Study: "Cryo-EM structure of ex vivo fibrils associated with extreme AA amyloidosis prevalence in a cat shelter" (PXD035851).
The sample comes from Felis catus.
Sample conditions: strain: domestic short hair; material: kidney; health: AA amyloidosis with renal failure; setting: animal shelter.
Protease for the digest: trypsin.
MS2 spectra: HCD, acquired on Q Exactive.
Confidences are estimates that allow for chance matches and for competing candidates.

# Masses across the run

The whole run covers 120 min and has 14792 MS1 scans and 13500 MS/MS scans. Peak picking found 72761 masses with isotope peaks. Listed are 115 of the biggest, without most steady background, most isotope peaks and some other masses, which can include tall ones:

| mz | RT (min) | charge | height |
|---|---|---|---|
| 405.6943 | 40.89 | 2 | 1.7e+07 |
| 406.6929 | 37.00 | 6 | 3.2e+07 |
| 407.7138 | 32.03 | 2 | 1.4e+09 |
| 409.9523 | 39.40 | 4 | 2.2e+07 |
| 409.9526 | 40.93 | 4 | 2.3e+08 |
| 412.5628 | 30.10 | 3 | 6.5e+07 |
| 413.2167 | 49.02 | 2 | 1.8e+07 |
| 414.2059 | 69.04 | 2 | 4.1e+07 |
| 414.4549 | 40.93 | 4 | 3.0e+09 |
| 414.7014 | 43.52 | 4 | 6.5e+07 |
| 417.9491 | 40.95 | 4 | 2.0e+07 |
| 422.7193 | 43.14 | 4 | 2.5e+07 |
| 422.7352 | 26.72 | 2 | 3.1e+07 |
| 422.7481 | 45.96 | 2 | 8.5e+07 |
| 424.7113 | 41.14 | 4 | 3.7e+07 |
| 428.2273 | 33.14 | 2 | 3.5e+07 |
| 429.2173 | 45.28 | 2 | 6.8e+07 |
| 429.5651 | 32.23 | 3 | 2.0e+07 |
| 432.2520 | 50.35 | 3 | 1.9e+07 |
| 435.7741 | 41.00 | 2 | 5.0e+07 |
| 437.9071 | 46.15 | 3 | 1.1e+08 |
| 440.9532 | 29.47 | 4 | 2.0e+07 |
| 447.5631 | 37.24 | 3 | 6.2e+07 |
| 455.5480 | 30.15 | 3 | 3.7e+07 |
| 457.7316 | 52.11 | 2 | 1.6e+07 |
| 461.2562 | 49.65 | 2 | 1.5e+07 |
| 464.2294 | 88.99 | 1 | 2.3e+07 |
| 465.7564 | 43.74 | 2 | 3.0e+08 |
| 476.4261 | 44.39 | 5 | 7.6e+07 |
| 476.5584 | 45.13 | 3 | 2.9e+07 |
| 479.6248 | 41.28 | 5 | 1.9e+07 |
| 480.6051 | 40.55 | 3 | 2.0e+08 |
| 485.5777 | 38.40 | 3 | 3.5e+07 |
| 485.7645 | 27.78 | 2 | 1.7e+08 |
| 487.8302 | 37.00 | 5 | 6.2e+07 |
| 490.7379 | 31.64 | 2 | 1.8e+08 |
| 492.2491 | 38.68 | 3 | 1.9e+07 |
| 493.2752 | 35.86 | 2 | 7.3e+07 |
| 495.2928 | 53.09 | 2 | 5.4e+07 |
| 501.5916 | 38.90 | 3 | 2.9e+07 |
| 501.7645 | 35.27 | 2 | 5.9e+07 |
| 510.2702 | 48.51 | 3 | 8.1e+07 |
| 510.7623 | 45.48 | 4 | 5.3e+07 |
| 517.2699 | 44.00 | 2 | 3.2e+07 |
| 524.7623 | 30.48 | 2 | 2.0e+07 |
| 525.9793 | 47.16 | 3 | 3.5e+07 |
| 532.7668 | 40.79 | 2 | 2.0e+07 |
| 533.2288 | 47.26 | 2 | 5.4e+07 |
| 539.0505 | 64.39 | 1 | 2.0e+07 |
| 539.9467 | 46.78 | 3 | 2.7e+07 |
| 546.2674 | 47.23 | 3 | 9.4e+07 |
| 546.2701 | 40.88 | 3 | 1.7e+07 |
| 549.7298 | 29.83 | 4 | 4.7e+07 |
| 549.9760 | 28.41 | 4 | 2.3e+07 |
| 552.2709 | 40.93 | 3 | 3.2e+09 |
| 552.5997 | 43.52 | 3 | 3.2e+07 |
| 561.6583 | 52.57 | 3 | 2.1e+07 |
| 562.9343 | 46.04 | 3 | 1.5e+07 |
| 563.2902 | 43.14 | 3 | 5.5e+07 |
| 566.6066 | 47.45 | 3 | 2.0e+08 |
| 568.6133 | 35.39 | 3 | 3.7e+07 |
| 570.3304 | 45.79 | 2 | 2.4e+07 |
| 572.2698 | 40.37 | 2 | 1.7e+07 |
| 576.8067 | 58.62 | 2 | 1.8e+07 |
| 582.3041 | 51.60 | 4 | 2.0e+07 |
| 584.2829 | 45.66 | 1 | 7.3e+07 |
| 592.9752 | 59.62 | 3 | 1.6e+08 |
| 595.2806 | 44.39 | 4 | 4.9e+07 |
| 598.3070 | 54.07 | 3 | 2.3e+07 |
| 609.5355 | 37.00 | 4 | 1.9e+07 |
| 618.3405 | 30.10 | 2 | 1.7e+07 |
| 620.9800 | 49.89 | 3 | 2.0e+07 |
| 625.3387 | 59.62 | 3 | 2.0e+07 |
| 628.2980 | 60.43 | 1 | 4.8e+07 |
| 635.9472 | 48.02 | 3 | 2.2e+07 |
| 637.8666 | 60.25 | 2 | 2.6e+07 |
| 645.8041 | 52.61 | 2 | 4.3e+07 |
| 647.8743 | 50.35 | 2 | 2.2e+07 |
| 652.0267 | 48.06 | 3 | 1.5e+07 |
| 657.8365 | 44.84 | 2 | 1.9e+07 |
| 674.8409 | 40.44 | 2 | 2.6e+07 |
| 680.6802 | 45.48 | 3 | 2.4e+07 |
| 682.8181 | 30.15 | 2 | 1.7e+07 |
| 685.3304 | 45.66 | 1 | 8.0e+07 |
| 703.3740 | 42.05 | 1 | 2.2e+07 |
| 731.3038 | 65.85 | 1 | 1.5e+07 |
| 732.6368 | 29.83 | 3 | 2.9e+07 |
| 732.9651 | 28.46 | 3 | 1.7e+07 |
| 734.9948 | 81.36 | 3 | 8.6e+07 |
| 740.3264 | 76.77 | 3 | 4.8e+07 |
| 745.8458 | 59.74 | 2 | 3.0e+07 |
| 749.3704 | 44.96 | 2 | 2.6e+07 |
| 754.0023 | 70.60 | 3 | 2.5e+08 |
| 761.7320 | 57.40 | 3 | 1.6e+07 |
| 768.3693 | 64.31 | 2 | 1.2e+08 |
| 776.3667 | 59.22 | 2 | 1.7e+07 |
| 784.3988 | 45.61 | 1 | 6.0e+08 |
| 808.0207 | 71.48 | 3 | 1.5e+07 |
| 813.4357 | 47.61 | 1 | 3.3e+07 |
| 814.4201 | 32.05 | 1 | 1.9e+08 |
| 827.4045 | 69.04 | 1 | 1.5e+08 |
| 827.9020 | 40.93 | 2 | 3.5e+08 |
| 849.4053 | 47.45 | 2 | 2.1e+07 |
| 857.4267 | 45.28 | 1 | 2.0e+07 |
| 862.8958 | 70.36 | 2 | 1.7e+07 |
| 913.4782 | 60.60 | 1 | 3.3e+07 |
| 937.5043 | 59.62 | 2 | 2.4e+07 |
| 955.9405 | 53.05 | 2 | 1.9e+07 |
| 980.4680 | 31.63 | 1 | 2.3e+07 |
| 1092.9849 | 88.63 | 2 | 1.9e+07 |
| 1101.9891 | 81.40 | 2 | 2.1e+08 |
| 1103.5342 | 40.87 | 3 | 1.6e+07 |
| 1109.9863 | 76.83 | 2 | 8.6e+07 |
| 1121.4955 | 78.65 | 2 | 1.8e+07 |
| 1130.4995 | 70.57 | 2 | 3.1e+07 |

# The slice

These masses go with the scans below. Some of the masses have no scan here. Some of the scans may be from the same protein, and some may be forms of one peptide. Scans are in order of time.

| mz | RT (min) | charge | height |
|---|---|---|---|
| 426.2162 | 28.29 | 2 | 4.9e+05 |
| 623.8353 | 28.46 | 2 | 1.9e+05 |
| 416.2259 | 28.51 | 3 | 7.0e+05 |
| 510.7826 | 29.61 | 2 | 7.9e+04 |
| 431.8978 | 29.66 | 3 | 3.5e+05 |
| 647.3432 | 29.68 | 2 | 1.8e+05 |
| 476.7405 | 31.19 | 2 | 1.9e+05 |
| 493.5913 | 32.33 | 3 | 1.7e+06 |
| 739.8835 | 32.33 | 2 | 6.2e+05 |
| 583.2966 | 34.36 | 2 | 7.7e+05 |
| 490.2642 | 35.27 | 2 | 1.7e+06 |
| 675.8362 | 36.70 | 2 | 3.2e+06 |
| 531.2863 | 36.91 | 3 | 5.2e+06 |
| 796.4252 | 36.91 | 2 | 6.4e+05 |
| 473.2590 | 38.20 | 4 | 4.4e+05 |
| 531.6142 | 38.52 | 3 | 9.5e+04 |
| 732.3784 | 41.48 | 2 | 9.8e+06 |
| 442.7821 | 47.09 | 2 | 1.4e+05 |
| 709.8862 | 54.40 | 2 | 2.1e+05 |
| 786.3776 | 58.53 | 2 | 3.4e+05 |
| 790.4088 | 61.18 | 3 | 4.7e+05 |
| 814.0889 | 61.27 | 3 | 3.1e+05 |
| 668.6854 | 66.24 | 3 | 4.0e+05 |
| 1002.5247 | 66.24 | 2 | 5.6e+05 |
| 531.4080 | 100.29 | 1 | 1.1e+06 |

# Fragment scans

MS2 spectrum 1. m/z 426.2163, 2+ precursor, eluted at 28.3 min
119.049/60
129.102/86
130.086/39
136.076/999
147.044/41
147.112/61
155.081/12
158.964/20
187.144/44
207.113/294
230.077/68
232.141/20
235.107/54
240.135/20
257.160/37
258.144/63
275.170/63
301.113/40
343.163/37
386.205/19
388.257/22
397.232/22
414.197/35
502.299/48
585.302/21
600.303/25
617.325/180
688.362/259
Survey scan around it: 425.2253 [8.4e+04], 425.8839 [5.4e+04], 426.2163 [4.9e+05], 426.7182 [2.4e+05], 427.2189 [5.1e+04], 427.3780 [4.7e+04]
Fragment assignments:
129.10 y1-H2O
130.09 y1-NH3
136.08 Y immonium
147.11 y1
207.11 a2
230.08 int DN
235.11 b2
257.16 y2-H2O
258.14 y2-NH3
275.17 y2
301.11 int ADN
343.16 int DNL
388.26 y3
414.20 int ADNL
502.30 y4
600.30 y5-NH3
617.33 y5
688.36 y6
Interpretation: YADNLQK
Estimated confidence: 0.99
Source protein: Apolipoprotein A-IV (APOA4, M3W955)

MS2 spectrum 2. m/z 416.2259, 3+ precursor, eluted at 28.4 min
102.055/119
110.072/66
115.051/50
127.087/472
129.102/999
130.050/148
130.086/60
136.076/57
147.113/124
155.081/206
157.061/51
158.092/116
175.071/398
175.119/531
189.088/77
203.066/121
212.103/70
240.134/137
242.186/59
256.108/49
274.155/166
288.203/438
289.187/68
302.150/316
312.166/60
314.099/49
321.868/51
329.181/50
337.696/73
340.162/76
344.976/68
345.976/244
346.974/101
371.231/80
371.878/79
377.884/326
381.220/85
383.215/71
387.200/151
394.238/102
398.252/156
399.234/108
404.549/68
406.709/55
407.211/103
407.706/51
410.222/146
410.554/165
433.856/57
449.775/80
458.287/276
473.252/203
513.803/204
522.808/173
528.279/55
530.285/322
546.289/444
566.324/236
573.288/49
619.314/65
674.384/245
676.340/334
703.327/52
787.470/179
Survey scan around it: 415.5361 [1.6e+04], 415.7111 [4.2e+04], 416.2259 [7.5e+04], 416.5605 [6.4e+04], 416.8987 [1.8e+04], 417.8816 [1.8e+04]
Fragment assignments:
102.06 E immonium
158.09 y1-NH3
175.07 a2
175.12 y1
203.07 b2
242.19 int KL
288.20 y2
314.10 b3-H2O
329.18 y5-NH3²⁺
337.70 y5²⁺
371.23 int EKL
377.88 y9³⁺
394.24 y6²⁺
399.23 y3-H2O
406.71 b7-H2O²⁺
410.22 precursor-H2O³⁺
410.55 precursor-NH3³⁺
449.78 y7-NH3²⁺
458.29 y7²⁺
513.80 y8-H2O²⁺
522.81 y8²⁺
528.28 y4-H2O
546.29 y4
566.32 y9²⁺
573.29 b5
674.38 y5
787.47 y6
Interpretation: DSEKLKEEIR
Estimated confidence: 0.99
Source protein: Apolipoprotein A-IV (APOA4, M3W955)

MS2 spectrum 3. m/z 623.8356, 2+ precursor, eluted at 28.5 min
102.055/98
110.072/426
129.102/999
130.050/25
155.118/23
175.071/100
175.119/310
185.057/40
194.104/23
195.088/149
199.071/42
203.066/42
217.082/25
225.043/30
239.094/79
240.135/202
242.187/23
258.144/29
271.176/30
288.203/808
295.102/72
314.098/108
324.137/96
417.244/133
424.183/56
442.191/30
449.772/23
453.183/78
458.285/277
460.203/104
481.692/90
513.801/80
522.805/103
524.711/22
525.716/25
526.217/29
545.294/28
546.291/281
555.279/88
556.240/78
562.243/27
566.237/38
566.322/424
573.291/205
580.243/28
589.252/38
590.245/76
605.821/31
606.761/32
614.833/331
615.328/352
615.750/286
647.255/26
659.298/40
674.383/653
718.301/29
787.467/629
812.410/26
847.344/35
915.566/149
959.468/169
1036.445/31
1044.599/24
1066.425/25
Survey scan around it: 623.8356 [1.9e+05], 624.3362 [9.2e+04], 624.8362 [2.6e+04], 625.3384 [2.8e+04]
Same neutral mass as scan 2, in a different charge state and at about the same time. The peaks in common include scan 2's y1, y2, y4, y5, y6, y7²⁺, y8²⁺ and y9²⁺.
Fragment assignments:
102.06 E immonium
175.07 a2
175.12 y1
185.06 b2-H2O
199.07 int SE-H2O
203.07 b2
217.08 int SE
240.14 int EK-H2O
242.19 int KL
258.14 int EK
271.18 y2-NH3
288.20 y2
314.10 b3-H2O
417.24 y3
442.19 b4-H2O
449.77 y7-NH3²⁺
458.29 y7²⁺
460.20 b4
513.80 y8-H2O²⁺
522.81 y8²⁺
545.29 a5
546.29 y4
555.28 b5-H2O
566.32 y9²⁺
573.29 b5
614.83 precursor-H2O²⁺
615.33 precursor-NH3²⁺
674.38 y5
787.47 y6
812.41 b7-H2O
915.57 y7
959.47 b8
1044.60 y8
Interpretation: DSEKLKEEIR
Estimated confidence: 0.99
Source protein: Apolipoprotein A-IV (APOA4, M3W955)

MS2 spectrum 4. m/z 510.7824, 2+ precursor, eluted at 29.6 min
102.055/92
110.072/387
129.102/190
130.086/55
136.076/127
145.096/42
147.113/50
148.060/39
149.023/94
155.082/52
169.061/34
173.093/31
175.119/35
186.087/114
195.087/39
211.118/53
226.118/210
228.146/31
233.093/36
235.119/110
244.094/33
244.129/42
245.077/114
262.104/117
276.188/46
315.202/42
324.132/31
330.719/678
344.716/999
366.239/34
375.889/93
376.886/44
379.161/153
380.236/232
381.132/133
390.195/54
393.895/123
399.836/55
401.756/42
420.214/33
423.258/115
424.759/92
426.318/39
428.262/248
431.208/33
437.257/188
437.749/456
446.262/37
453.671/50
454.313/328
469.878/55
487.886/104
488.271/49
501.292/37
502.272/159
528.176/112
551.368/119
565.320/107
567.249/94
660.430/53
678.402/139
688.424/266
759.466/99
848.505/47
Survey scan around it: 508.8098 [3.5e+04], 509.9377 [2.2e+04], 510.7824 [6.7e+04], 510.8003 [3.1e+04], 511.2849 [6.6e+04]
Fragment assignments:
102.06 E immonium
110.07 H immonium
148.06 y1
186.09 int AN
211.12 b2-NH3
228.15 b2
235.12 int PH
244.09 y2-H2O
245.08 y2-NH3
262.10 y2
276.19 b5²⁺
344.72 b6²⁺
380.24 b7²⁺
426.32 a4
437.26 b8²⁺
454.31 b4
502.27 precursor-NH3²⁺
551.37 b5
567.25 y5
660.43 a6
688.42 b6
759.47 b7
Interpretation: ARLLPHANE
Estimated confidence: 0.98
Source protein: Apolipoprotein A-IV (APOA4, M3W955)

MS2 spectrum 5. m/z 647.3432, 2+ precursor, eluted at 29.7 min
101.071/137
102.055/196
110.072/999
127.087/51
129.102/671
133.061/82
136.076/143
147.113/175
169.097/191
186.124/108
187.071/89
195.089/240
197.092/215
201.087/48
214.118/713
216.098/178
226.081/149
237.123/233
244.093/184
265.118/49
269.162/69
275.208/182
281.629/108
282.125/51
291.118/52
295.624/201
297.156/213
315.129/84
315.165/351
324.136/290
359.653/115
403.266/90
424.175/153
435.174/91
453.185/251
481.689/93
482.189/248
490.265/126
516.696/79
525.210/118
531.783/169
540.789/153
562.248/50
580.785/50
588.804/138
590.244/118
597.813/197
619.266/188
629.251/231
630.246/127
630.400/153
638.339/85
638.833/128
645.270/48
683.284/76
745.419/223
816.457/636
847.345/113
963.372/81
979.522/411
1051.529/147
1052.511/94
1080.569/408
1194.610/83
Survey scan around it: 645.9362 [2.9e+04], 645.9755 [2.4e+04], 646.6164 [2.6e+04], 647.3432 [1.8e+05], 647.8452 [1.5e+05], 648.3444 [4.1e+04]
Fragment assignments:
101.07 Q immonium
129.10 y1-H2O
136.08 Y immonium
147.11 y1
186.12 a2
187.07 int AD
197.09 b2-NH3
214.12 b2
216.10 int NT
237.12 int TY-CO
265.12 int TY
275.21 y2
297.16 b3-H2O
315.17 b3
403.27 y3
490.27 y8²⁺
531.78 y9-H2O²⁺
540.79 y9²⁺
588.80 y10-H2O²⁺
597.81 y10²⁺
630.40 y5
638.34 precursor-H2O²⁺
638.83 precursor-NH3²⁺
745.42 y6
816.46 y7
979.52 y8
1080.57 y9
1194.61 y10
Interpretation: VNTYADNLQKK
Estimated confidence: 0.99
Source protein: Apolipoprotein A-IV (APOA4, M3W955)

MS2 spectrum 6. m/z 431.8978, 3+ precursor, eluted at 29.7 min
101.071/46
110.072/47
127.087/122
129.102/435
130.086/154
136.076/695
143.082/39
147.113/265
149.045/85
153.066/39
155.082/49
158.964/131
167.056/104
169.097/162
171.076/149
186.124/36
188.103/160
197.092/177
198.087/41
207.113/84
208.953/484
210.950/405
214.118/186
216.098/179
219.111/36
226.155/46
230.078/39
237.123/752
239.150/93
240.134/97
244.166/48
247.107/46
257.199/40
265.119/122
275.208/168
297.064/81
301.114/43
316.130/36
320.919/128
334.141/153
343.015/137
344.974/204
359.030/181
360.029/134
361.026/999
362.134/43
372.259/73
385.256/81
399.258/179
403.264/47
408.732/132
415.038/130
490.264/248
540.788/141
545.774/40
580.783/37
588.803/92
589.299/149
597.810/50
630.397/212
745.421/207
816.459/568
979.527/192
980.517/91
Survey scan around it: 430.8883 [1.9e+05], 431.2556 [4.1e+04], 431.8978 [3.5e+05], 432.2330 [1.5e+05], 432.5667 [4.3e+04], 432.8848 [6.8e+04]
Same neutral mass as scan 5, in a different charge state and at about the same time. Shared peaks include scan 5's y3, y5, y6, y7, y8, y8²⁺, y9²⁺ and y10²⁺.
Fragment assignments:
101.07 Q immonium
129.10 y1-H2O
130.09 y1-NH3
136.08 Y immonium
147.11 y1
186.12 a2
197.09 b2-NH3
214.12 b2
257.20 y2-H2O
275.21 y2
301.11 int ADN
385.26 y3-H2O
403.26 y3
408.73 y7²⁺
490.26 y8²⁺
540.79 y9²⁺
588.80 y10-H2O²⁺
589.30 y10-NH3²⁺
597.81 y10²⁺
630.40 y5
745.42 y6
816.46 y7
979.53 y8
Interpretation: VNTYADNLQKK
Estimated confidence: 0.99
Source protein: Apolipoprotein A-IV (APOA4, M3W955)

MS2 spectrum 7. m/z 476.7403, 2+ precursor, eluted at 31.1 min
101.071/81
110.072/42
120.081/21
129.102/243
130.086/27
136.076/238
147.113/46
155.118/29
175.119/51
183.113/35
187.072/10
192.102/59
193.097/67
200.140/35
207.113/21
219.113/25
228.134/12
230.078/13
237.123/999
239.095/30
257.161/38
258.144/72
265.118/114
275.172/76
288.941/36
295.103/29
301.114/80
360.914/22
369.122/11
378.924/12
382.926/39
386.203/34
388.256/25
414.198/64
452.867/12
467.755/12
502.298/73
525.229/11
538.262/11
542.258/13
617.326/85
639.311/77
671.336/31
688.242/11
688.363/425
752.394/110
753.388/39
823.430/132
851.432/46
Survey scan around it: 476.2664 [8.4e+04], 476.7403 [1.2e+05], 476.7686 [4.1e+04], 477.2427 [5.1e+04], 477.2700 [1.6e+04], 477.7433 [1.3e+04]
Against scan 1, the neutral mass is about 101.05 Da heavier. The peaks in common include scan 1's y1, y2, y3, y4, y5 and y6.
Fragment assignments:
101.07 Q immonium
129.10 y1-H2O
130.09 y1-NH3
136.08 Y immonium
147.11 y1
187.07 int AD
200.14 int NL-CO
228.13 int NL
230.08 int DN
237.12 a2
257.16 y2-H2O
258.14 y2-NH3
265.12 b2
275.17 y2
301.11 int ADN
388.26 y3
414.20 int ADNL
502.30 y4
617.33 y5
671.34 y6-NH3
688.36 y6
851.43 y7
Interpretation: TYADNLQK
Estimated confidence: 0.99
Source protein: Apolipoprotein A-IV (APOA4, M3W955)

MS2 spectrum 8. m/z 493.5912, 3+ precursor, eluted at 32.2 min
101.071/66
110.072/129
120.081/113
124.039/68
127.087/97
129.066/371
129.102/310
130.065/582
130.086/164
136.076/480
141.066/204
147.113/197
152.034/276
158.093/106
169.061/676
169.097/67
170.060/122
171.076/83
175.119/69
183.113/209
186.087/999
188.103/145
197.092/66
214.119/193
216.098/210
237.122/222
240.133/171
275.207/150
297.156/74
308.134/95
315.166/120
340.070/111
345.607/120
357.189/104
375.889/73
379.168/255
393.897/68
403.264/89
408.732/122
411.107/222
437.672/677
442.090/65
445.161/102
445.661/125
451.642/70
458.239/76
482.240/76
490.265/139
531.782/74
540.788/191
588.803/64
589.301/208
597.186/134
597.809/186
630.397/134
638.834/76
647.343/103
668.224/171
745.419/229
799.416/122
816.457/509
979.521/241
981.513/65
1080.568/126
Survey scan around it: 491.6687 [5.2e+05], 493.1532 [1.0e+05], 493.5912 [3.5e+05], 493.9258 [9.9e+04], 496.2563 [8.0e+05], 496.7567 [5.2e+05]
Compared with scan 5, the neutral mass is about 185.08 Da heavier. Shared peaks include scan 5's y5, y6, y7, y8, y8²⁺, y9, y9²⁺ and y10²⁺.
Fragment assignments:
101.07 Q immonium
129.10 y1-H2O
130.09 y1-NH3
136.08 Y immonium
147.11 y1
158.09 a2
169.06 b2-NH3
186.09 b2
188.10 int NT-CO
214.12 int VN
216.10 int NT
275.21 y2
297.16 int VNT-H2O
315.17 int VNT
403.26 y3
408.73 y7²⁺
482.24 b5-H2O
490.27 y8²⁺
531.78 y9-H2O²⁺
540.79 y9²⁺
588.80 y10-H2O²⁺
589.30 y10-NH3²⁺
597.81 y10²⁺
630.40 y5
638.83 y11-NH3²⁺
647.34 y11²⁺
745.42 y6
816.46 y7
979.52 y8
1080.57 y9
Interpretation: GQVNTYADNLQKK
Estimated confidence: 0.99
Source protein: Apolipoprotein A-IV (APOA4, M3W955)

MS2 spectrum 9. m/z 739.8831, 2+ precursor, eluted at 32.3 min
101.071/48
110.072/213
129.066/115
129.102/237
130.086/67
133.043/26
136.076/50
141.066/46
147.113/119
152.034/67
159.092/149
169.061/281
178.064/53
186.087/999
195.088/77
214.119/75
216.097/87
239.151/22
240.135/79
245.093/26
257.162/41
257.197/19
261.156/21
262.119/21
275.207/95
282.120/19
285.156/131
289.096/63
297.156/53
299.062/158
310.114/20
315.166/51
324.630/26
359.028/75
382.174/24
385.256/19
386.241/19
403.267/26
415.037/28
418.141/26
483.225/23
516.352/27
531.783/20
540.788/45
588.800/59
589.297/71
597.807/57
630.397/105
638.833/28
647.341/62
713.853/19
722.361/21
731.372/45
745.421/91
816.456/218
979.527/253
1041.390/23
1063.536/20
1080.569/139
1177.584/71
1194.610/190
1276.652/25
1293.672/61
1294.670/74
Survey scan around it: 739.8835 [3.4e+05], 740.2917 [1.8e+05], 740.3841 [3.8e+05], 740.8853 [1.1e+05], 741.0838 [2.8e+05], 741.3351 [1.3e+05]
Same neutral mass as scan 8, at another charge and at about the same time. Recurring here: scan 8's y5, y6, y7, y8, y9, y9²⁺, y10²⁺ and y11²⁺.
Fragment assignments:
101.07 Q immonium
129.10 y1-H2O
130.09 y1-NH3
136.08 Y immonium
147.11 y1
169.06 b2-NH3
186.09 b2
214.12 int VN
216.10 int NT
257.16 a3
257.20 y2-H2O
275.21 y2
285.16 b3
297.16 int VNT-H2O
315.17 int VNT
382.17 b4-NH3
385.26 y3-H2O
386.24 y3-NH3
403.27 y3
483.23 b5-NH3
516.35 y4
531.78 y9-H2O²⁺
540.79 y9²⁺
588.80 y10-H2O²⁺
589.30 y10-NH3²⁺
597.81 y10²⁺
630.40 y5
638.83 y11-NH3²⁺
647.34 y11²⁺
731.37 precursor-NH3²⁺
745.42 y6
816.46 y7
979.53 y8
1063.54 y9-NH3
1080.57 y9
1177.58 y10-NH3
1194.61 y10
1276.65 y11-NH3
1293.67 y11
1294.67 y11+i
Interpretation: GQVNTYADNLQKK
Estimated confidence: 0.99
Source protein: Apolipoprotein A-IV (APOA4, M3W955)

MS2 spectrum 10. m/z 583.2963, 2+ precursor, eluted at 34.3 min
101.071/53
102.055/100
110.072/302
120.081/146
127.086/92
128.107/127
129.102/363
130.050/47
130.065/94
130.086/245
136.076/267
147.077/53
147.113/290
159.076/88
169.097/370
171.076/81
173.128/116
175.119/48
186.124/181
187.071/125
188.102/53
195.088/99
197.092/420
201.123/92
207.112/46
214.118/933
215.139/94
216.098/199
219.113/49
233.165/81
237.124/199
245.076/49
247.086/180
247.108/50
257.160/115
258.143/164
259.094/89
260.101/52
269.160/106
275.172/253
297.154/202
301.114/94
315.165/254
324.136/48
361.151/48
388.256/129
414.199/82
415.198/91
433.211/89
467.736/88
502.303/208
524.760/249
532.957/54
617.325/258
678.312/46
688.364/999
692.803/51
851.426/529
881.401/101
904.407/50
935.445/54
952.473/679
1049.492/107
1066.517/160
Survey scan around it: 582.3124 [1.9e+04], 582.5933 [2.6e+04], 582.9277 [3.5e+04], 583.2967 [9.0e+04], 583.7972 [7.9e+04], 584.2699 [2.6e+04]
Relative to scan 6, this peptide measures about 128.09 Da lighter. Shared peaks include that scan's b2 and y1. Shifted by that mass: scan 6's y3 to 275.17 (y2 here), y5 to 502.30 (y4 here), y6 to 617.33 (y5 here), y7 to 688.36 (y6 here), y8 to 851.43 (y7 here).
Fragment assignments:
101.07 Q immonium
129.10 y1-H2O
130.09 y1-NH3
136.08 Y immonium
147.11 y1
159.08 int AD-CO
186.12 a2
187.07 int AD
188.10 int NT-CO
197.09 b2-NH3
214.12 b2
216.10 int NT
257.16 y2-H2O
258.14 y2-NH3
275.17 y2
297.15 b3-H2O
301.11 int ADN
315.17 b3
388.26 y3
414.20 int ADNL
467.74 y8-H2O²⁺
502.30 y4
524.76 y9-H2O²⁺
617.33 y5
688.36 y6
851.43 y7
935.45 y8-NH3
952.47 y8
1049.49 y9-NH3
1066.52 y9
Interpretation: VNTYADNLQK
Estimated confidence: 0.99
Source protein: Apolipoprotein A-IV (APOA4, M3W955)

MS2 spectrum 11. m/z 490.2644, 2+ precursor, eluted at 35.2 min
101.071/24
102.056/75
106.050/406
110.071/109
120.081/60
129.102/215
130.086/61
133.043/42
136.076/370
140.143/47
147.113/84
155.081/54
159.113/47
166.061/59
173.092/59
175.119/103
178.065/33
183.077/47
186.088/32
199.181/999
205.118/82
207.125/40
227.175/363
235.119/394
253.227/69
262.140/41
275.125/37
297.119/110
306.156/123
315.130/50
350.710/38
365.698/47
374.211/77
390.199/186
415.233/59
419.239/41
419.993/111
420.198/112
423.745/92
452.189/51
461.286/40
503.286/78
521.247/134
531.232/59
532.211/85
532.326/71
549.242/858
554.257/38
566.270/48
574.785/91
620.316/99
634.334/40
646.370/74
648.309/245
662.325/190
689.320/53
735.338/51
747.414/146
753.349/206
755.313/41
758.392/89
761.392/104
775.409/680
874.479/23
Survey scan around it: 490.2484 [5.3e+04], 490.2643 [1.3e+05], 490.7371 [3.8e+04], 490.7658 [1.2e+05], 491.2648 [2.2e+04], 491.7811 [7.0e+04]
Fragment assignments:
102.06 E immonium
106.05 y1
110.07 H immonium
199.18 a2
205.12 y2
227.18 b2
297.12 int ANE-H2O
306.16 int PHA
315.13 int ANE
419.24 int LPHA
420.20 int PHAN
452.19 int HANE
461.29 b4
532.33 b5
549.24 int PHANE
646.37 b6
648.31 int PHANEV
735.34 y7-H2O
747.41 a7
753.35 y7
758.39 b7-NH3
775.41 b7
874.48 b8
Interpretation: LLPHANEVS
Estimated confidence: 0.99
Source protein: Apolipoprotein A-IV (APOA4, M3W955)

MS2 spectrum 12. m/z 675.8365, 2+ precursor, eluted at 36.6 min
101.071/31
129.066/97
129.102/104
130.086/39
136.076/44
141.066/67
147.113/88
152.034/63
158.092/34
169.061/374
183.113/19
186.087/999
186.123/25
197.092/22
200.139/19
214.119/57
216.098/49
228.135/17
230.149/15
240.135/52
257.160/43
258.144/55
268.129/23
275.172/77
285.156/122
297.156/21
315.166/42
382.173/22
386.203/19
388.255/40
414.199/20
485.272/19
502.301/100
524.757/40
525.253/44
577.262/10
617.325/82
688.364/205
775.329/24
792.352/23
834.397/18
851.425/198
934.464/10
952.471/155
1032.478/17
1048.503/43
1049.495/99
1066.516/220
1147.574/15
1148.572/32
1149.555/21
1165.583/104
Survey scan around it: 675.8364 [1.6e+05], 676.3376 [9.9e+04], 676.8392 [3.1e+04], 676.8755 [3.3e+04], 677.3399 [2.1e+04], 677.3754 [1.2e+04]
Against scan 9, the neutral mass is about 128.09 Da lighter. The peaks in common include that scan's b2, b3 and y1. Moved by the same mass: scan 9's y3 to 275.17 (y2 here), y4 to 388.26 (y3 here), y5 to 502.30 (y4 here), y6 to 617.33 (y5 here), y7 to 688.36 (y6 here).
Fragment assignments:
101.07 Q immonium
129.10 y1-H2O
130.09 y1-NH3
136.08 Y immonium
147.11 y1
158.09 a2
169.06 b2-NH3
186.09 b2
186.12 int VN-CO
200.14 int QV-CO
214.12 int VN
216.10 int NT
228.14 int QV
257.16 a3
258.14 y2-NH3
268.13 b3-NH3
275.17 y2
285.16 b3
297.16 int VNT-H2O
315.17 int VNT
382.17 b4-NH3
388.26 y3
414.20 int ADNL
485.27 y4-NH3
502.30 y4
524.76 y9-H2O²⁺
525.25 y9-NH3²⁺
617.33 y5
688.36 y6
834.40 y7-NH3
851.43 y7
934.46 y8-H2O
952.47 y8
1048.50 y9-H2O
1049.50 y9-NH3
1066.52 y9
1147.57 y10-H2O
1165.58 y10
Interpretation: GQVNTYADNLQK
Estimated confidence: 0.99
Source protein: Apolipoprotein A-IV (APOA4, M3W955)

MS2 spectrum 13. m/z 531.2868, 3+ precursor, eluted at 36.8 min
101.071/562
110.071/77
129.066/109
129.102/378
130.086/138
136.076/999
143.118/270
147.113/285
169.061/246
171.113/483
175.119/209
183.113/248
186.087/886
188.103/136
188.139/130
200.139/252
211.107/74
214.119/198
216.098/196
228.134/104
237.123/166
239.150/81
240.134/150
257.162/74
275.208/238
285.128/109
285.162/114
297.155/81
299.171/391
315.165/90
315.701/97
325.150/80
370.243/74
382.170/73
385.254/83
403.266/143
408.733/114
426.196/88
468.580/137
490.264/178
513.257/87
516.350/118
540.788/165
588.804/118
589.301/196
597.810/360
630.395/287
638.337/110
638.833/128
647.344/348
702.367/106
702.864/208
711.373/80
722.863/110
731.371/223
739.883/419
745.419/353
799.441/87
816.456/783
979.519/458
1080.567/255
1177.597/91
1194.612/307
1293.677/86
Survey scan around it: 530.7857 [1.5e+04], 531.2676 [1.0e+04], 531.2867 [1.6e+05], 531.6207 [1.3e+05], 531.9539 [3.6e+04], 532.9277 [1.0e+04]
Against scan 8, this peptide measures about 113.09 Da heavier. The peaks in common include that scan's y7, y7²⁺, y8, y8²⁺, y9, y9²⁺, y10²⁺ and y11²⁺. Moved by the same mass: that scan's b2 to 299.17 (b3 here).
Fragment assignments:
101.07 Q immonium
129.10 y1-H2O
130.09 y1-NH3
136.08 Y immonium
143.12 a2
147.11 y1
171.11 b2
186.09 int GQ
188.10 int NT-CO
200.14 int QV-CO
214.12 int VN
216.10 int NT
228.13 int QV
257.16 int QK
275.21 y2
297.16 int VNT-H2O
299.17 b3
315.17 int VNT
315.70 y5²⁺
370.24 int LQK
385.25 y3-H2O
403.27 y3
408.73 y7²⁺
490.26 y8²⁺
516.35 y4
540.79 y9²⁺
588.80 y10-H2O²⁺
589.30 y10-NH3²⁺
597.81 y10²⁺
630.40 y5
638.34 y11-H2O²⁺
638.83 y11-NH3²⁺
647.34 y11²⁺
702.37 y12-H2O²⁺
702.86 y12-NH3²⁺
711.37 y12²⁺
731.37 y13-NH3²⁺
739.88 y13²⁺
745.42 y6
816.46 y7
979.52 y8
1080.57 y9
1194.61 y10
1293.68 y11
Interpretation: LGQVNTYADNLQKK
Estimated confidence: 0.99
Source protein: Apolipoprotein A-IV (APOA4, M3W955)

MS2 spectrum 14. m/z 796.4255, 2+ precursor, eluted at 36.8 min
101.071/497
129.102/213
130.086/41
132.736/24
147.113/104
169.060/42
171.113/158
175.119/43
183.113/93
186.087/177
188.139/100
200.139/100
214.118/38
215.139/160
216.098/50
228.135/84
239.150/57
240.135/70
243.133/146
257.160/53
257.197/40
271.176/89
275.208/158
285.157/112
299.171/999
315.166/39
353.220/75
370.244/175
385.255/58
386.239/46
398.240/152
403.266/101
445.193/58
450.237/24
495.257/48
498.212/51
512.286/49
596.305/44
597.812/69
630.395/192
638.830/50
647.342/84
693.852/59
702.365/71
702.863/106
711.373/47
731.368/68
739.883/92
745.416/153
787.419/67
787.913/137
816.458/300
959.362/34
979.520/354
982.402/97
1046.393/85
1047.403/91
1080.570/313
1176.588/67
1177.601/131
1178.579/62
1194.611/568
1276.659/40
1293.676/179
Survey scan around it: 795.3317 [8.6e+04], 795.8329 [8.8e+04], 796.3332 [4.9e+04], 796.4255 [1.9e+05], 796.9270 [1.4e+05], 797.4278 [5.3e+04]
The same neutral mass as scan 13, in a different charge state and at about the same time. The peaks in common include that scan's y8, y9, y10, y10²⁺, y11, y11²⁺, y12²⁺ and y13²⁺.
Fragment assignments:
101.07 Q immonium
129.10 y1-H2O
130.09 y1-NH3
147.11 y1
171.11 b2
186.09 int GQ
200.14 int QV-CO
214.12 int VN
216.10 int NT
228.14 int QV
257.16 int QK
257.20 y2-H2O
271.18 a3
275.21 y2
285.16 int GQV
299.17 b3
315.17 int VNT
370.24 a4
385.26 y3-H2O
386.24 y3-NH3
398.24 b4
403.27 y3
495.26 b5-NH3
512.29 b5
596.31 b6-NH3
597.81 y10²⁺
630.40 y5
638.83 y11-NH3²⁺
647.34 y11²⁺
702.37 y12-H2O²⁺
702.86 y12-NH3²⁺
711.37 y12²⁺
731.37 y13-NH3²⁺
739.88 y13²⁺
745.42 y6
787.42 precursor-H2O²⁺
787.91 precursor-NH3²⁺
816.46 y7
979.52 y8
1080.57 y9
1194.61 y10
1276.66 y11-NH3
1293.68 y11
Interpretation: LGQVNTYADNLQKK
Estimated confidence: 0.99
Source protein: Apolipoprotein A-IV (APOA4, M3W955)

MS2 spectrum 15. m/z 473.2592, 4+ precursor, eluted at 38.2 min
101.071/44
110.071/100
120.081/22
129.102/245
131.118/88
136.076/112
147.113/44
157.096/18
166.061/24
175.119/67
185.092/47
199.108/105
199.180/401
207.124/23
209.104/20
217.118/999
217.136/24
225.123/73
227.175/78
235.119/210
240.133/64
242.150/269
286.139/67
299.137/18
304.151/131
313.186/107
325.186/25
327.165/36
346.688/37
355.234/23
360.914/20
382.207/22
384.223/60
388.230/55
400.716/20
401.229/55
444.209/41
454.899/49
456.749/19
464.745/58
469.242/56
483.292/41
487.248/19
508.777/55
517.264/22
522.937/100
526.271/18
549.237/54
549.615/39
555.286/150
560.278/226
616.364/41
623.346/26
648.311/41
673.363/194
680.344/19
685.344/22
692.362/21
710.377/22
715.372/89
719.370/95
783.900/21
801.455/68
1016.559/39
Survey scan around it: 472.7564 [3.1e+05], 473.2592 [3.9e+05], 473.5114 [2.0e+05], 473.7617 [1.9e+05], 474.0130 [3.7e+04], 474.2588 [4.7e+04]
Fragment assignments:
101.07 Q immonium
110.07 H immonium
175.12 y1
199.18 a2
227.18 b2
286.14 int IGD
388.23 y3
401.23 y7²⁺
444.21 int EVSQ
456.75 y8-NH3²⁺
508.78 y9²⁺
522.94 y14³⁺
549.24 int PHANE
555.29 y15³⁺
560.28 y5
648.31 int PHANEV
673.36 y6
715.37 y13²⁺
783.90 y14²⁺
801.46 y7
Interpretation: LLPHANEVSQKIGDNVR
Estimated confidence: 0.99
Source protein: Apolipoprotein A-IV (APOA4, M3W955)

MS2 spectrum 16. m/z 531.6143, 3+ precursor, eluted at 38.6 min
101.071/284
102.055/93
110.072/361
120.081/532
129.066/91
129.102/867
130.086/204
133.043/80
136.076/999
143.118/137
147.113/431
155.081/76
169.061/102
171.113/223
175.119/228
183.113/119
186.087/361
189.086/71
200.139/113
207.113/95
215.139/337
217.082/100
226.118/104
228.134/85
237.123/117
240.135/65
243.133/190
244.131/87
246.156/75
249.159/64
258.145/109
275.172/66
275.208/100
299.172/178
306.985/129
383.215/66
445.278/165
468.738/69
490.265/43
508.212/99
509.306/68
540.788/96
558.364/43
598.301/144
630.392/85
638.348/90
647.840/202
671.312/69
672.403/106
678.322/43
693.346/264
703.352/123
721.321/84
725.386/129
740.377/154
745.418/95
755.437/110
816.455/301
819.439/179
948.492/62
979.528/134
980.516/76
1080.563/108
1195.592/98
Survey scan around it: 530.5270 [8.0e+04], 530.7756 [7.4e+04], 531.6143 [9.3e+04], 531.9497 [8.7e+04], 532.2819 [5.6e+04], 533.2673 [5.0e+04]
Against scan 13, this peptide measures about 0.98 Da heavier. Recurring here: scan 13's y2, y5, y6, y7, y8, y8²⁺, y9 and y9²⁺. Moved by the same mass, divided by the ion's charge: scan 13's y10 to 1195.59, y10²⁺ to 598.30, y11²⁺ to 647.84, y13²⁺ to 740.38.
Fragment assignments:
101.07 Q immonium
129.10 y1-H2O
130.09 y1-NH3
136.08 Y immonium
143.12 a2
147.11 y1
171.11 b2
275.21 y2
299.17 b3
490.27 y8²⁺
540.79 y9²⁺
598.30 y10²⁺
630.39 y5
647.84 y11²⁺
703.35 y12-NH3²⁺
740.38 y13²⁺
745.42 y6
816.46 y7
979.53 y8
1080.56 y9
1195.59 y10
Interpretation: LGQVN[Deamidated]TYADNLQKK
Estimated confidence: 0.99
Source protein: Apolipoprotein A-IV (APOA4, M3W955)

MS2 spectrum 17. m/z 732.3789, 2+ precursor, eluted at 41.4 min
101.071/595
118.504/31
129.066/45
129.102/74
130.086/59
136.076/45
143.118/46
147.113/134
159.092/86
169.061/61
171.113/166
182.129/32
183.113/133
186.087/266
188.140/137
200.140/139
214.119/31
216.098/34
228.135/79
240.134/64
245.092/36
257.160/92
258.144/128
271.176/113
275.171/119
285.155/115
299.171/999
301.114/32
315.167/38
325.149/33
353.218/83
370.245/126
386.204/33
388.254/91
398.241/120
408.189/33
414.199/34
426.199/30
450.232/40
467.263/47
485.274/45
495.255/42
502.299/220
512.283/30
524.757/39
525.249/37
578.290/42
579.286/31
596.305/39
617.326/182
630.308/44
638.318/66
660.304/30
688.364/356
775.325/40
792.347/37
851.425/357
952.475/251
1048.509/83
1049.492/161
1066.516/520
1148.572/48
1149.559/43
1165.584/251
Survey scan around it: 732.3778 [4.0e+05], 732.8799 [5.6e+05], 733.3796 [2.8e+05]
Compared with scan 12, the neutral mass is about 113.08 Da heavier. Shared peaks include that scan's y3, y4, y5, y6, y7, y8, y9 and y10. Shifted by that mass: scan 12's b2 to 299.17 (b3 here), b3 to 398.24 (b4 here).
Fragment assignments:
101.07 Q immonium
129.10 y1-H2O
130.09 y1-NH3
136.08 Y immonium
143.12 a2
147.11 y1
171.11 b2
186.09 int GQ
200.14 int QV-CO
214.12 int VN
216.10 int NT
228.14 int QV
257.16 y2-H2O
258.14 y2-NH3
271.18 a3
275.17 y2
285.16 int GQV
299.17 b3
301.11 int ADN
315.17 int VNT
370.25 y3-H2O
388.25 y3
398.24 b4
414.20 int ADNL
485.27 y4-NH3
495.26 b5-NH3
502.30 y4
512.28 b5
524.76 y9-H2O²⁺
525.25 y9-NH3²⁺
596.31 b6-NH3
617.33 y5
638.32 y11-H2O²⁺
688.36 y6
851.43 y7
952.48 y8
1048.51 y9-H2O
1049.49 y9-NH3
1066.52 y9
1165.58 y10
Interpretation: LGQVNTYADNLQK
Estimated confidence: 0.99
Source protein: Apolipoprotein A-IV (APOA4, M3W955)

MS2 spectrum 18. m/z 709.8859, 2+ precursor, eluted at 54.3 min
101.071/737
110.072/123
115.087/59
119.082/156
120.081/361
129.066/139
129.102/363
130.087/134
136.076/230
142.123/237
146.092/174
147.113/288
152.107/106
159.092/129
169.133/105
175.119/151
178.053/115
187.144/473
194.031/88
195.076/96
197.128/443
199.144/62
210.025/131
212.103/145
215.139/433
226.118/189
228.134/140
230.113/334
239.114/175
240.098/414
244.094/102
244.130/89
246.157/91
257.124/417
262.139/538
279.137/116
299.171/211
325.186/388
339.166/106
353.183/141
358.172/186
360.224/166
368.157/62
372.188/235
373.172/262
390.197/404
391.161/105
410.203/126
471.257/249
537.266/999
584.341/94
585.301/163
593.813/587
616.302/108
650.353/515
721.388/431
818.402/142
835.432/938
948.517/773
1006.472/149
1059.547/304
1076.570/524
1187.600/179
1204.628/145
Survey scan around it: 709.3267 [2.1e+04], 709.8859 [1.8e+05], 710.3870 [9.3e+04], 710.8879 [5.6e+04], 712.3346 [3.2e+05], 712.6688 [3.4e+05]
Fragment assignments:
101.07 Q immonium
120.08 F immonium
129.10 y1-H2O
130.09 y1-NH3
147.11 y1
187.14 a2
197.13 b2-H2O
212.10 int TQ-H2O
215.14 b2
228.13 int LN
230.11 int TQ
244.09 int QD
244.13 y2-H2O
257.12 int QQ
262.14 y2
299.17 int LNA
325.19 b3-H2O
358.17 int TQQ
372.19 y3-H2O
373.17 y3-NH3
390.20 y3
391.16 int FQD
471.26 b4
537.27 y4
584.34 b5
593.81 y10-H2O²⁺
650.35 y5
721.39 y6
818.40 y7-NH3
835.43 y7
948.52 y8
1059.55 y9-NH3
1076.57 y9
1187.60 y10-NH3
1204.63 y10
Interpretation: LTQQLNALFQDK
Estimated confidence: 0.99
Source protein: Apolipoprotein A-IV (APOA4, M3W955)

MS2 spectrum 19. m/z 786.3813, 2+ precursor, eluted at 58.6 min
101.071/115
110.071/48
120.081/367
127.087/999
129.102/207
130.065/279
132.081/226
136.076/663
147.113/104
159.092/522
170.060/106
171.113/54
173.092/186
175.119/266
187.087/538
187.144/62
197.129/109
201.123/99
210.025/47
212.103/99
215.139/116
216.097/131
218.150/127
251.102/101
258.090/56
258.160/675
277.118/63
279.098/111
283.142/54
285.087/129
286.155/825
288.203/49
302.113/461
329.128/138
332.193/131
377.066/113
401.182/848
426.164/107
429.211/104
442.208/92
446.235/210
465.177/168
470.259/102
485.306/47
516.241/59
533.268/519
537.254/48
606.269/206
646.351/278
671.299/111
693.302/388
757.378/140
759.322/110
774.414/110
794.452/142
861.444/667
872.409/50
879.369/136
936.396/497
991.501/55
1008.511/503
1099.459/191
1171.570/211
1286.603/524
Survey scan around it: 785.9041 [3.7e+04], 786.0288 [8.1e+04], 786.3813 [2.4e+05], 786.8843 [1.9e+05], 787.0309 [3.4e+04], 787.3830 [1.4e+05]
Fragment assignments:
101.07 Q immonium
120.08 F immonium
129.10 y1-H2O
136.08 Y immonium
147.11 y1
159.09 W immonium
201.12 y2-NH3
216.10 int SQ
218.15 y2
251.10 int DY-CO
258.16 a2
279.10 int DY
286.16 b2
302.11 int WD
332.19 y3
401.18 b3
426.16 int DYF
429.21 y4-NH3
446.24 y4
465.18 int WDY
516.24 y5-NH3
533.27 y5
646.35 y6
693.30 b5-H2O
757.38 y7-NH3
774.41 y7
861.44 y8
1008.51 y9
1171.57 y10
1286.60 y11
Interpretation: VWDYFSQLSNNAK
Estimated confidence: 0.99
Source protein: Apolipoprotein A-IV (APOA4, M3W955)

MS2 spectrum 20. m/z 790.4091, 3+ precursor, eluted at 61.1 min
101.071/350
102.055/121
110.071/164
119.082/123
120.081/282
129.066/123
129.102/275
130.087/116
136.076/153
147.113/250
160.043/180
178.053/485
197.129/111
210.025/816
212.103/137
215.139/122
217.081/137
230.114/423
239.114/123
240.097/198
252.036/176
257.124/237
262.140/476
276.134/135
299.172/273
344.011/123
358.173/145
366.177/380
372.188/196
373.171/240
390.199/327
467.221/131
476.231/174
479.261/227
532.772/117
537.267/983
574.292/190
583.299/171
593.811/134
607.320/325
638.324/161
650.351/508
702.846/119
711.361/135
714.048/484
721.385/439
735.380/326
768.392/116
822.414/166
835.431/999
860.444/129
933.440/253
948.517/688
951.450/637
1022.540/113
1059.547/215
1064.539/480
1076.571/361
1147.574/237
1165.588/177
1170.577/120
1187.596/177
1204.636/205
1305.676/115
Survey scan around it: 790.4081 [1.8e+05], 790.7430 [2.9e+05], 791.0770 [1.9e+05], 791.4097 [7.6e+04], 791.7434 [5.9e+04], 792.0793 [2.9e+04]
Against scan 18, this peptide measures about 950.45 Da heavier. The peaks in common include scan 18's y3, y4, y5, y6, y7, y8, y9 and y10. Shifted by that mass: that scan's b2 to 1165.59 (b10 here).
Fragment assignments:
101.07 Q immonium
102.06 E immonium
110.07 H immonium
120.08 F immonium
129.10 y1-H2O
130.09 y1-NH3
147.11 y1
197.13 int LT-H2O
212.10 int TQ-H2O
215.14 int LT
217.08 int SE
230.11 int TQ
257.12 int QQ
262.14 y2
276.13 int FQ
299.17 int LNA
358.17 int TQQ
366.18 b3
372.19 y3-H2O
373.17 y3-NH3
390.20 y3
467.22 b8-H2O²⁺
476.23 b8²⁺
479.26 b4
532.77 b9²⁺
537.27 y4
574.29 b10-H2O²⁺
583.30 b10²⁺
593.81 y10-H2O²⁺
607.32 b5
638.32 b11-H2O²⁺
650.35 y5
702.85 b12-NH3²⁺
711.36 b12²⁺
721.39 y6
735.38 b6
822.41 b7
835.43 y7
860.44 b15²⁺
933.44 b8-H2O
948.52 y8
951.45 b8
1059.55 y9-NH3
1064.54 b9
1076.57 y9
1147.57 b10-H2O
1165.59 b10
1187.60 y10-NH3
1204.64 y10
1305.68 y11
Interpretation: VEHLQQSELTQQLNALFQDK
Estimated confidence: 0.99
Source protein: Apolipoprotein A-IV (APOA4, M3W955)

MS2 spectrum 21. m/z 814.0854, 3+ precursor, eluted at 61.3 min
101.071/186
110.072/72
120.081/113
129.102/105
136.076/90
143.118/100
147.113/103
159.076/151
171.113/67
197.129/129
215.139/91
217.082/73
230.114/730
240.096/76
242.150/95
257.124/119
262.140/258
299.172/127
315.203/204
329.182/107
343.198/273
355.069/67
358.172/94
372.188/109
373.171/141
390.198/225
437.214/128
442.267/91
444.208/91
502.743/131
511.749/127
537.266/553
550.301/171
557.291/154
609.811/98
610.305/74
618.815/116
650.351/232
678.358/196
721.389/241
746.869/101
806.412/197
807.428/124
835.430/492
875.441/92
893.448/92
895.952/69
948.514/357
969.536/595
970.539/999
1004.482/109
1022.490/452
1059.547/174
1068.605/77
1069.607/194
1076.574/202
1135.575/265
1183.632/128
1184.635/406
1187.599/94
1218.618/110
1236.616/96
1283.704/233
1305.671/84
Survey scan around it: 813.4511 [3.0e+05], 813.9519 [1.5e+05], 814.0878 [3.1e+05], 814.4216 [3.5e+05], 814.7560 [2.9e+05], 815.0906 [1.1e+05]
Against scan 20, this peptide measures about 71.03 Da heavier. Recurring here: that scan's y3, y4, y5, y6, y7, y8, y9 and y11. Moved by the same mass: scan 20's b3 to 437.21 (b4 here), b4 to 550.30 (b5 here), b5 to 678.36 (b6 here), b6 to 806.41 (b7 here), b7 to 893.45 (b8 here).
Fragment assignments:
101.07 Q immonium
110.07 H immonium
120.08 F immonium
129.10 y1-H2O
143.12 a2
147.11 y1
171.11 b2
197.13 int LT-H2O
215.14 int LT
217.08 int SE
230.11 int TQ
242.15 int LQ
257.12 int QQ
262.14 y2
299.17 int LNA
343.20 int LTQ
358.17 int TQQ
372.19 y3-H2O
373.17 y3-NH3
390.20 y3
437.21 b4
502.74 b9-H2O²⁺
511.75 b9²⁺
537.27 y4
550.30 b5
609.81 b11-H2O²⁺
610.31 b11-NH3²⁺
618.82 b11²⁺
650.35 y5
678.36 b6
721.39 y6
746.87 b13²⁺
806.41 b7
835.43 y7
875.44 b8-H2O
893.45 b8
895.95 b16²⁺
948.51 y8
1004.48 b9-H2O
1022.49 b9
1059.55 y9-NH3
1076.57 y9
1135.58 b10
1187.60 y10-NH3
1218.62 b11-H2O
1236.62 b11
1305.67 y11
Interpretation: AVEHLQQSELTQQLNALFQDK
Estimated confidence: 0.99
Source protein: Apolipoprotein A-IV (APOA4, M3W955)

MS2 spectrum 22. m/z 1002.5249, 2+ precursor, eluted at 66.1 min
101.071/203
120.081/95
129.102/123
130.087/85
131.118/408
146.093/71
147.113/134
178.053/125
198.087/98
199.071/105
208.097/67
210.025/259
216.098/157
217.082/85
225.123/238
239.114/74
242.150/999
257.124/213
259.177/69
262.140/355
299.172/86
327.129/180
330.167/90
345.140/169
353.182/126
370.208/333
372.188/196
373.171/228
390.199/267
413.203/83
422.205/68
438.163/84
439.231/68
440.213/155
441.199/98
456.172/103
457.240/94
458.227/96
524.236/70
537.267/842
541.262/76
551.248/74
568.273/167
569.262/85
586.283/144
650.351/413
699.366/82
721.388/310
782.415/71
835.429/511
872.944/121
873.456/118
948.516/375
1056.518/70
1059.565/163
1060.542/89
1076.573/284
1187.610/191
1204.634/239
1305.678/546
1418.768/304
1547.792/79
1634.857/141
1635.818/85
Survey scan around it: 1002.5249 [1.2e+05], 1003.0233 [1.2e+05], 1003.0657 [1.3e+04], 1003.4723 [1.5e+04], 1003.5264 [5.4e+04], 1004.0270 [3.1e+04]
Against scan 20, this peptide measures about 365.17 Da lighter. Shared peaks include scan 20's y4, y5, y6, y7, y8, y9, y10 and y11. Moved by the same mass: scan 20's b5 to 242.15 (b2 here), b6 to 370.21 (b3 here), b7 to 457.24 (b4 here), b8 to 586.28 (b5 here), b9 to 699.37 (b6 here).
Fragment assignments:
101.07 Q immonium
120.08 F immonium
129.10 y1-H2O
130.09 y1-NH3
147.11 y1
198.09 int QS-H2O
199.07 int SE-H2O
216.10 int QS
217.08 int SE
225.12 b2-NH3
242.15 b2
257.12 int QQ
262.14 y2
299.17 int LNA
327.13 int QSE-H2O
330.17 int SEL
345.14 int QSE
353.18 b3-NH3
370.21 b3
372.19 y3-H2O
373.17 y3-NH3
390.20 y3
439.23 b4-H2O
440.21 b4-NH3
457.24 b4
458.23 int QSEL
537.27 y4
568.27 b5-H2O
569.26 b5-NH3
586.28 b5
650.35 y5
699.37 b6
721.39 y6
835.43 y7
872.94 y15-H2O²⁺
948.52 y8
1076.57 y9
1187.61 y10-NH3
1204.63 y10
1305.68 y11
1418.77 y12
Interpretation: LQQSELTQQLNALFQDK
Estimated confidence: 0.99
Source protein: Apolipoprotein A-IV (APOA4, M3W955)

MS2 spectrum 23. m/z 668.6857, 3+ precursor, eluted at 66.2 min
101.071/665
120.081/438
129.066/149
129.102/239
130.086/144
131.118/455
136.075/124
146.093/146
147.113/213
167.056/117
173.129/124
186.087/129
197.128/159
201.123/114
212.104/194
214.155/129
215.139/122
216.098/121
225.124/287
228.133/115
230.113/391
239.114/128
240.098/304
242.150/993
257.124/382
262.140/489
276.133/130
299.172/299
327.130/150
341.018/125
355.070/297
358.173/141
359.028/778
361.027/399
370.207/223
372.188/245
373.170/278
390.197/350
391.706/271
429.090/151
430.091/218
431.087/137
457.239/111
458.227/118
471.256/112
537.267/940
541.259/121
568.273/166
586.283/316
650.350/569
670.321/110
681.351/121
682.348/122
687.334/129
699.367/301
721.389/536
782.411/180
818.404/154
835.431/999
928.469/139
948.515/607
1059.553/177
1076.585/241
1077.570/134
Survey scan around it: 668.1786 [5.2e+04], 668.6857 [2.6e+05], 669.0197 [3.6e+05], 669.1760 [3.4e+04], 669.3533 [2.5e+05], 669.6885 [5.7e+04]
The same neutral mass as scan 22, in a different charge state and at about the same time. The peaks in common include scan 22's y1, y2, y3, y4, y5, y6, y7 and y8.
Fragment assignments:
101.07 Q immonium
120.08 F immonium
129.10 y1-H2O
130.09 y1-NH3
147.11 y1
186.09 int NA
197.13 int LT-H2O
212.10 int TQ-H2O
214.16 a2
215.14 int LT
216.10 int QS
225.12 b2-NH3
228.13 int LN
230.11 int TQ
242.15 b2
257.12 int QQ
262.14 y2
276.13 int FQ
299.17 int LNA
358.17 int TQQ
370.21 b3
372.19 y3-H2O
373.17 y3-NH3
390.20 y3
457.24 b4
458.23 int QSEL
471.26 int LTQQ
537.27 y4
568.27 b5-H2O
586.28 b5
650.35 y5
681.35 b6-H2O
699.37 b6
721.39 y6
782.41 b7-H2O
818.40 y7-NH3
835.43 y7
928.47 b8
948.52 y8
1059.55 y9-NH3
Interpretation: LQQSELTQQLNALFQDK
Estimated confidence: 0.99
Source protein: Apolipoprotein A-IV (APOA4, M3W955)

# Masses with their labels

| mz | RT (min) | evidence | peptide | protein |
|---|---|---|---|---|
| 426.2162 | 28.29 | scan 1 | YADNLQK | APOA4 |
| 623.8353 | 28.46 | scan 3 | DSEKLKEEIR | APOA4 |
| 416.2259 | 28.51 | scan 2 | DSEKLKEEIR | APOA4 |
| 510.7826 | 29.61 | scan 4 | ARLLPHANE | APOA4 |
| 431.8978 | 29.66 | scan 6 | VNTYADNLQKK | APOA4 |
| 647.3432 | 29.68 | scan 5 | VNTYADNLQKK | APOA4 |
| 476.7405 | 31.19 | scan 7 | TYADNLQK | APOA4 |
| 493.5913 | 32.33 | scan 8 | GQVNTYADNLQKK | APOA4 |
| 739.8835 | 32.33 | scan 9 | GQVNTYADNLQKK | APOA4 |
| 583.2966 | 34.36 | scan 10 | VNTYADNLQK | APOA4 |
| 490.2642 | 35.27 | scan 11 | LLPHANEVS | APOA4 |
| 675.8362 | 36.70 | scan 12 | GQVNTYADNLQK | APOA4 |
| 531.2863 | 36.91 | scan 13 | LGQVNTYADNLQKK | APOA4 |
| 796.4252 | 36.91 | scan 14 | LGQVNTYADNLQKK | APOA4 |
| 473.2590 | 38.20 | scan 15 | LLPHANEVSQKIGDNVR | APOA4 |
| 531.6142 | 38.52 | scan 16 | LGQVN[Deamidated]TYADNLQKK | APOA4 |
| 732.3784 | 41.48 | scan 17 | LGQVNTYADNLQK | APOA4 |
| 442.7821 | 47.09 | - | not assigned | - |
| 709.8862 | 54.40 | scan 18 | LTQQLNALFQDK | APOA4 |
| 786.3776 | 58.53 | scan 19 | VWDYFSQLSNNAK | APOA4 |
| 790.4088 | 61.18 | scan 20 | VEHLQQSELTQQLNALFQDK | APOA4 |
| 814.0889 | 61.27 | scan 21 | AVEHLQQSELTQQLNALFQDK | APOA4 |
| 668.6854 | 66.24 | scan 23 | LQQSELTQQLNALFQDK | APOA4 |
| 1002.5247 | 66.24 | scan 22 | LQQSELTQQLNALFQDK | APOA4 |
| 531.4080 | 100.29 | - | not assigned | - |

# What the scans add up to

- Scans 1, 2, 3, 4, 5, 6, 7, 8, 9, 10, 11, 12, 13, 14, 15, 16, 17, 18, 19, 20, 21, 22 and 23: 17 peptides of Apolipoprotein A-IV (APOA4, M3W955). These scans cover residues 31-43, 45-79, 94-103 and 111-129 of its 382 residues.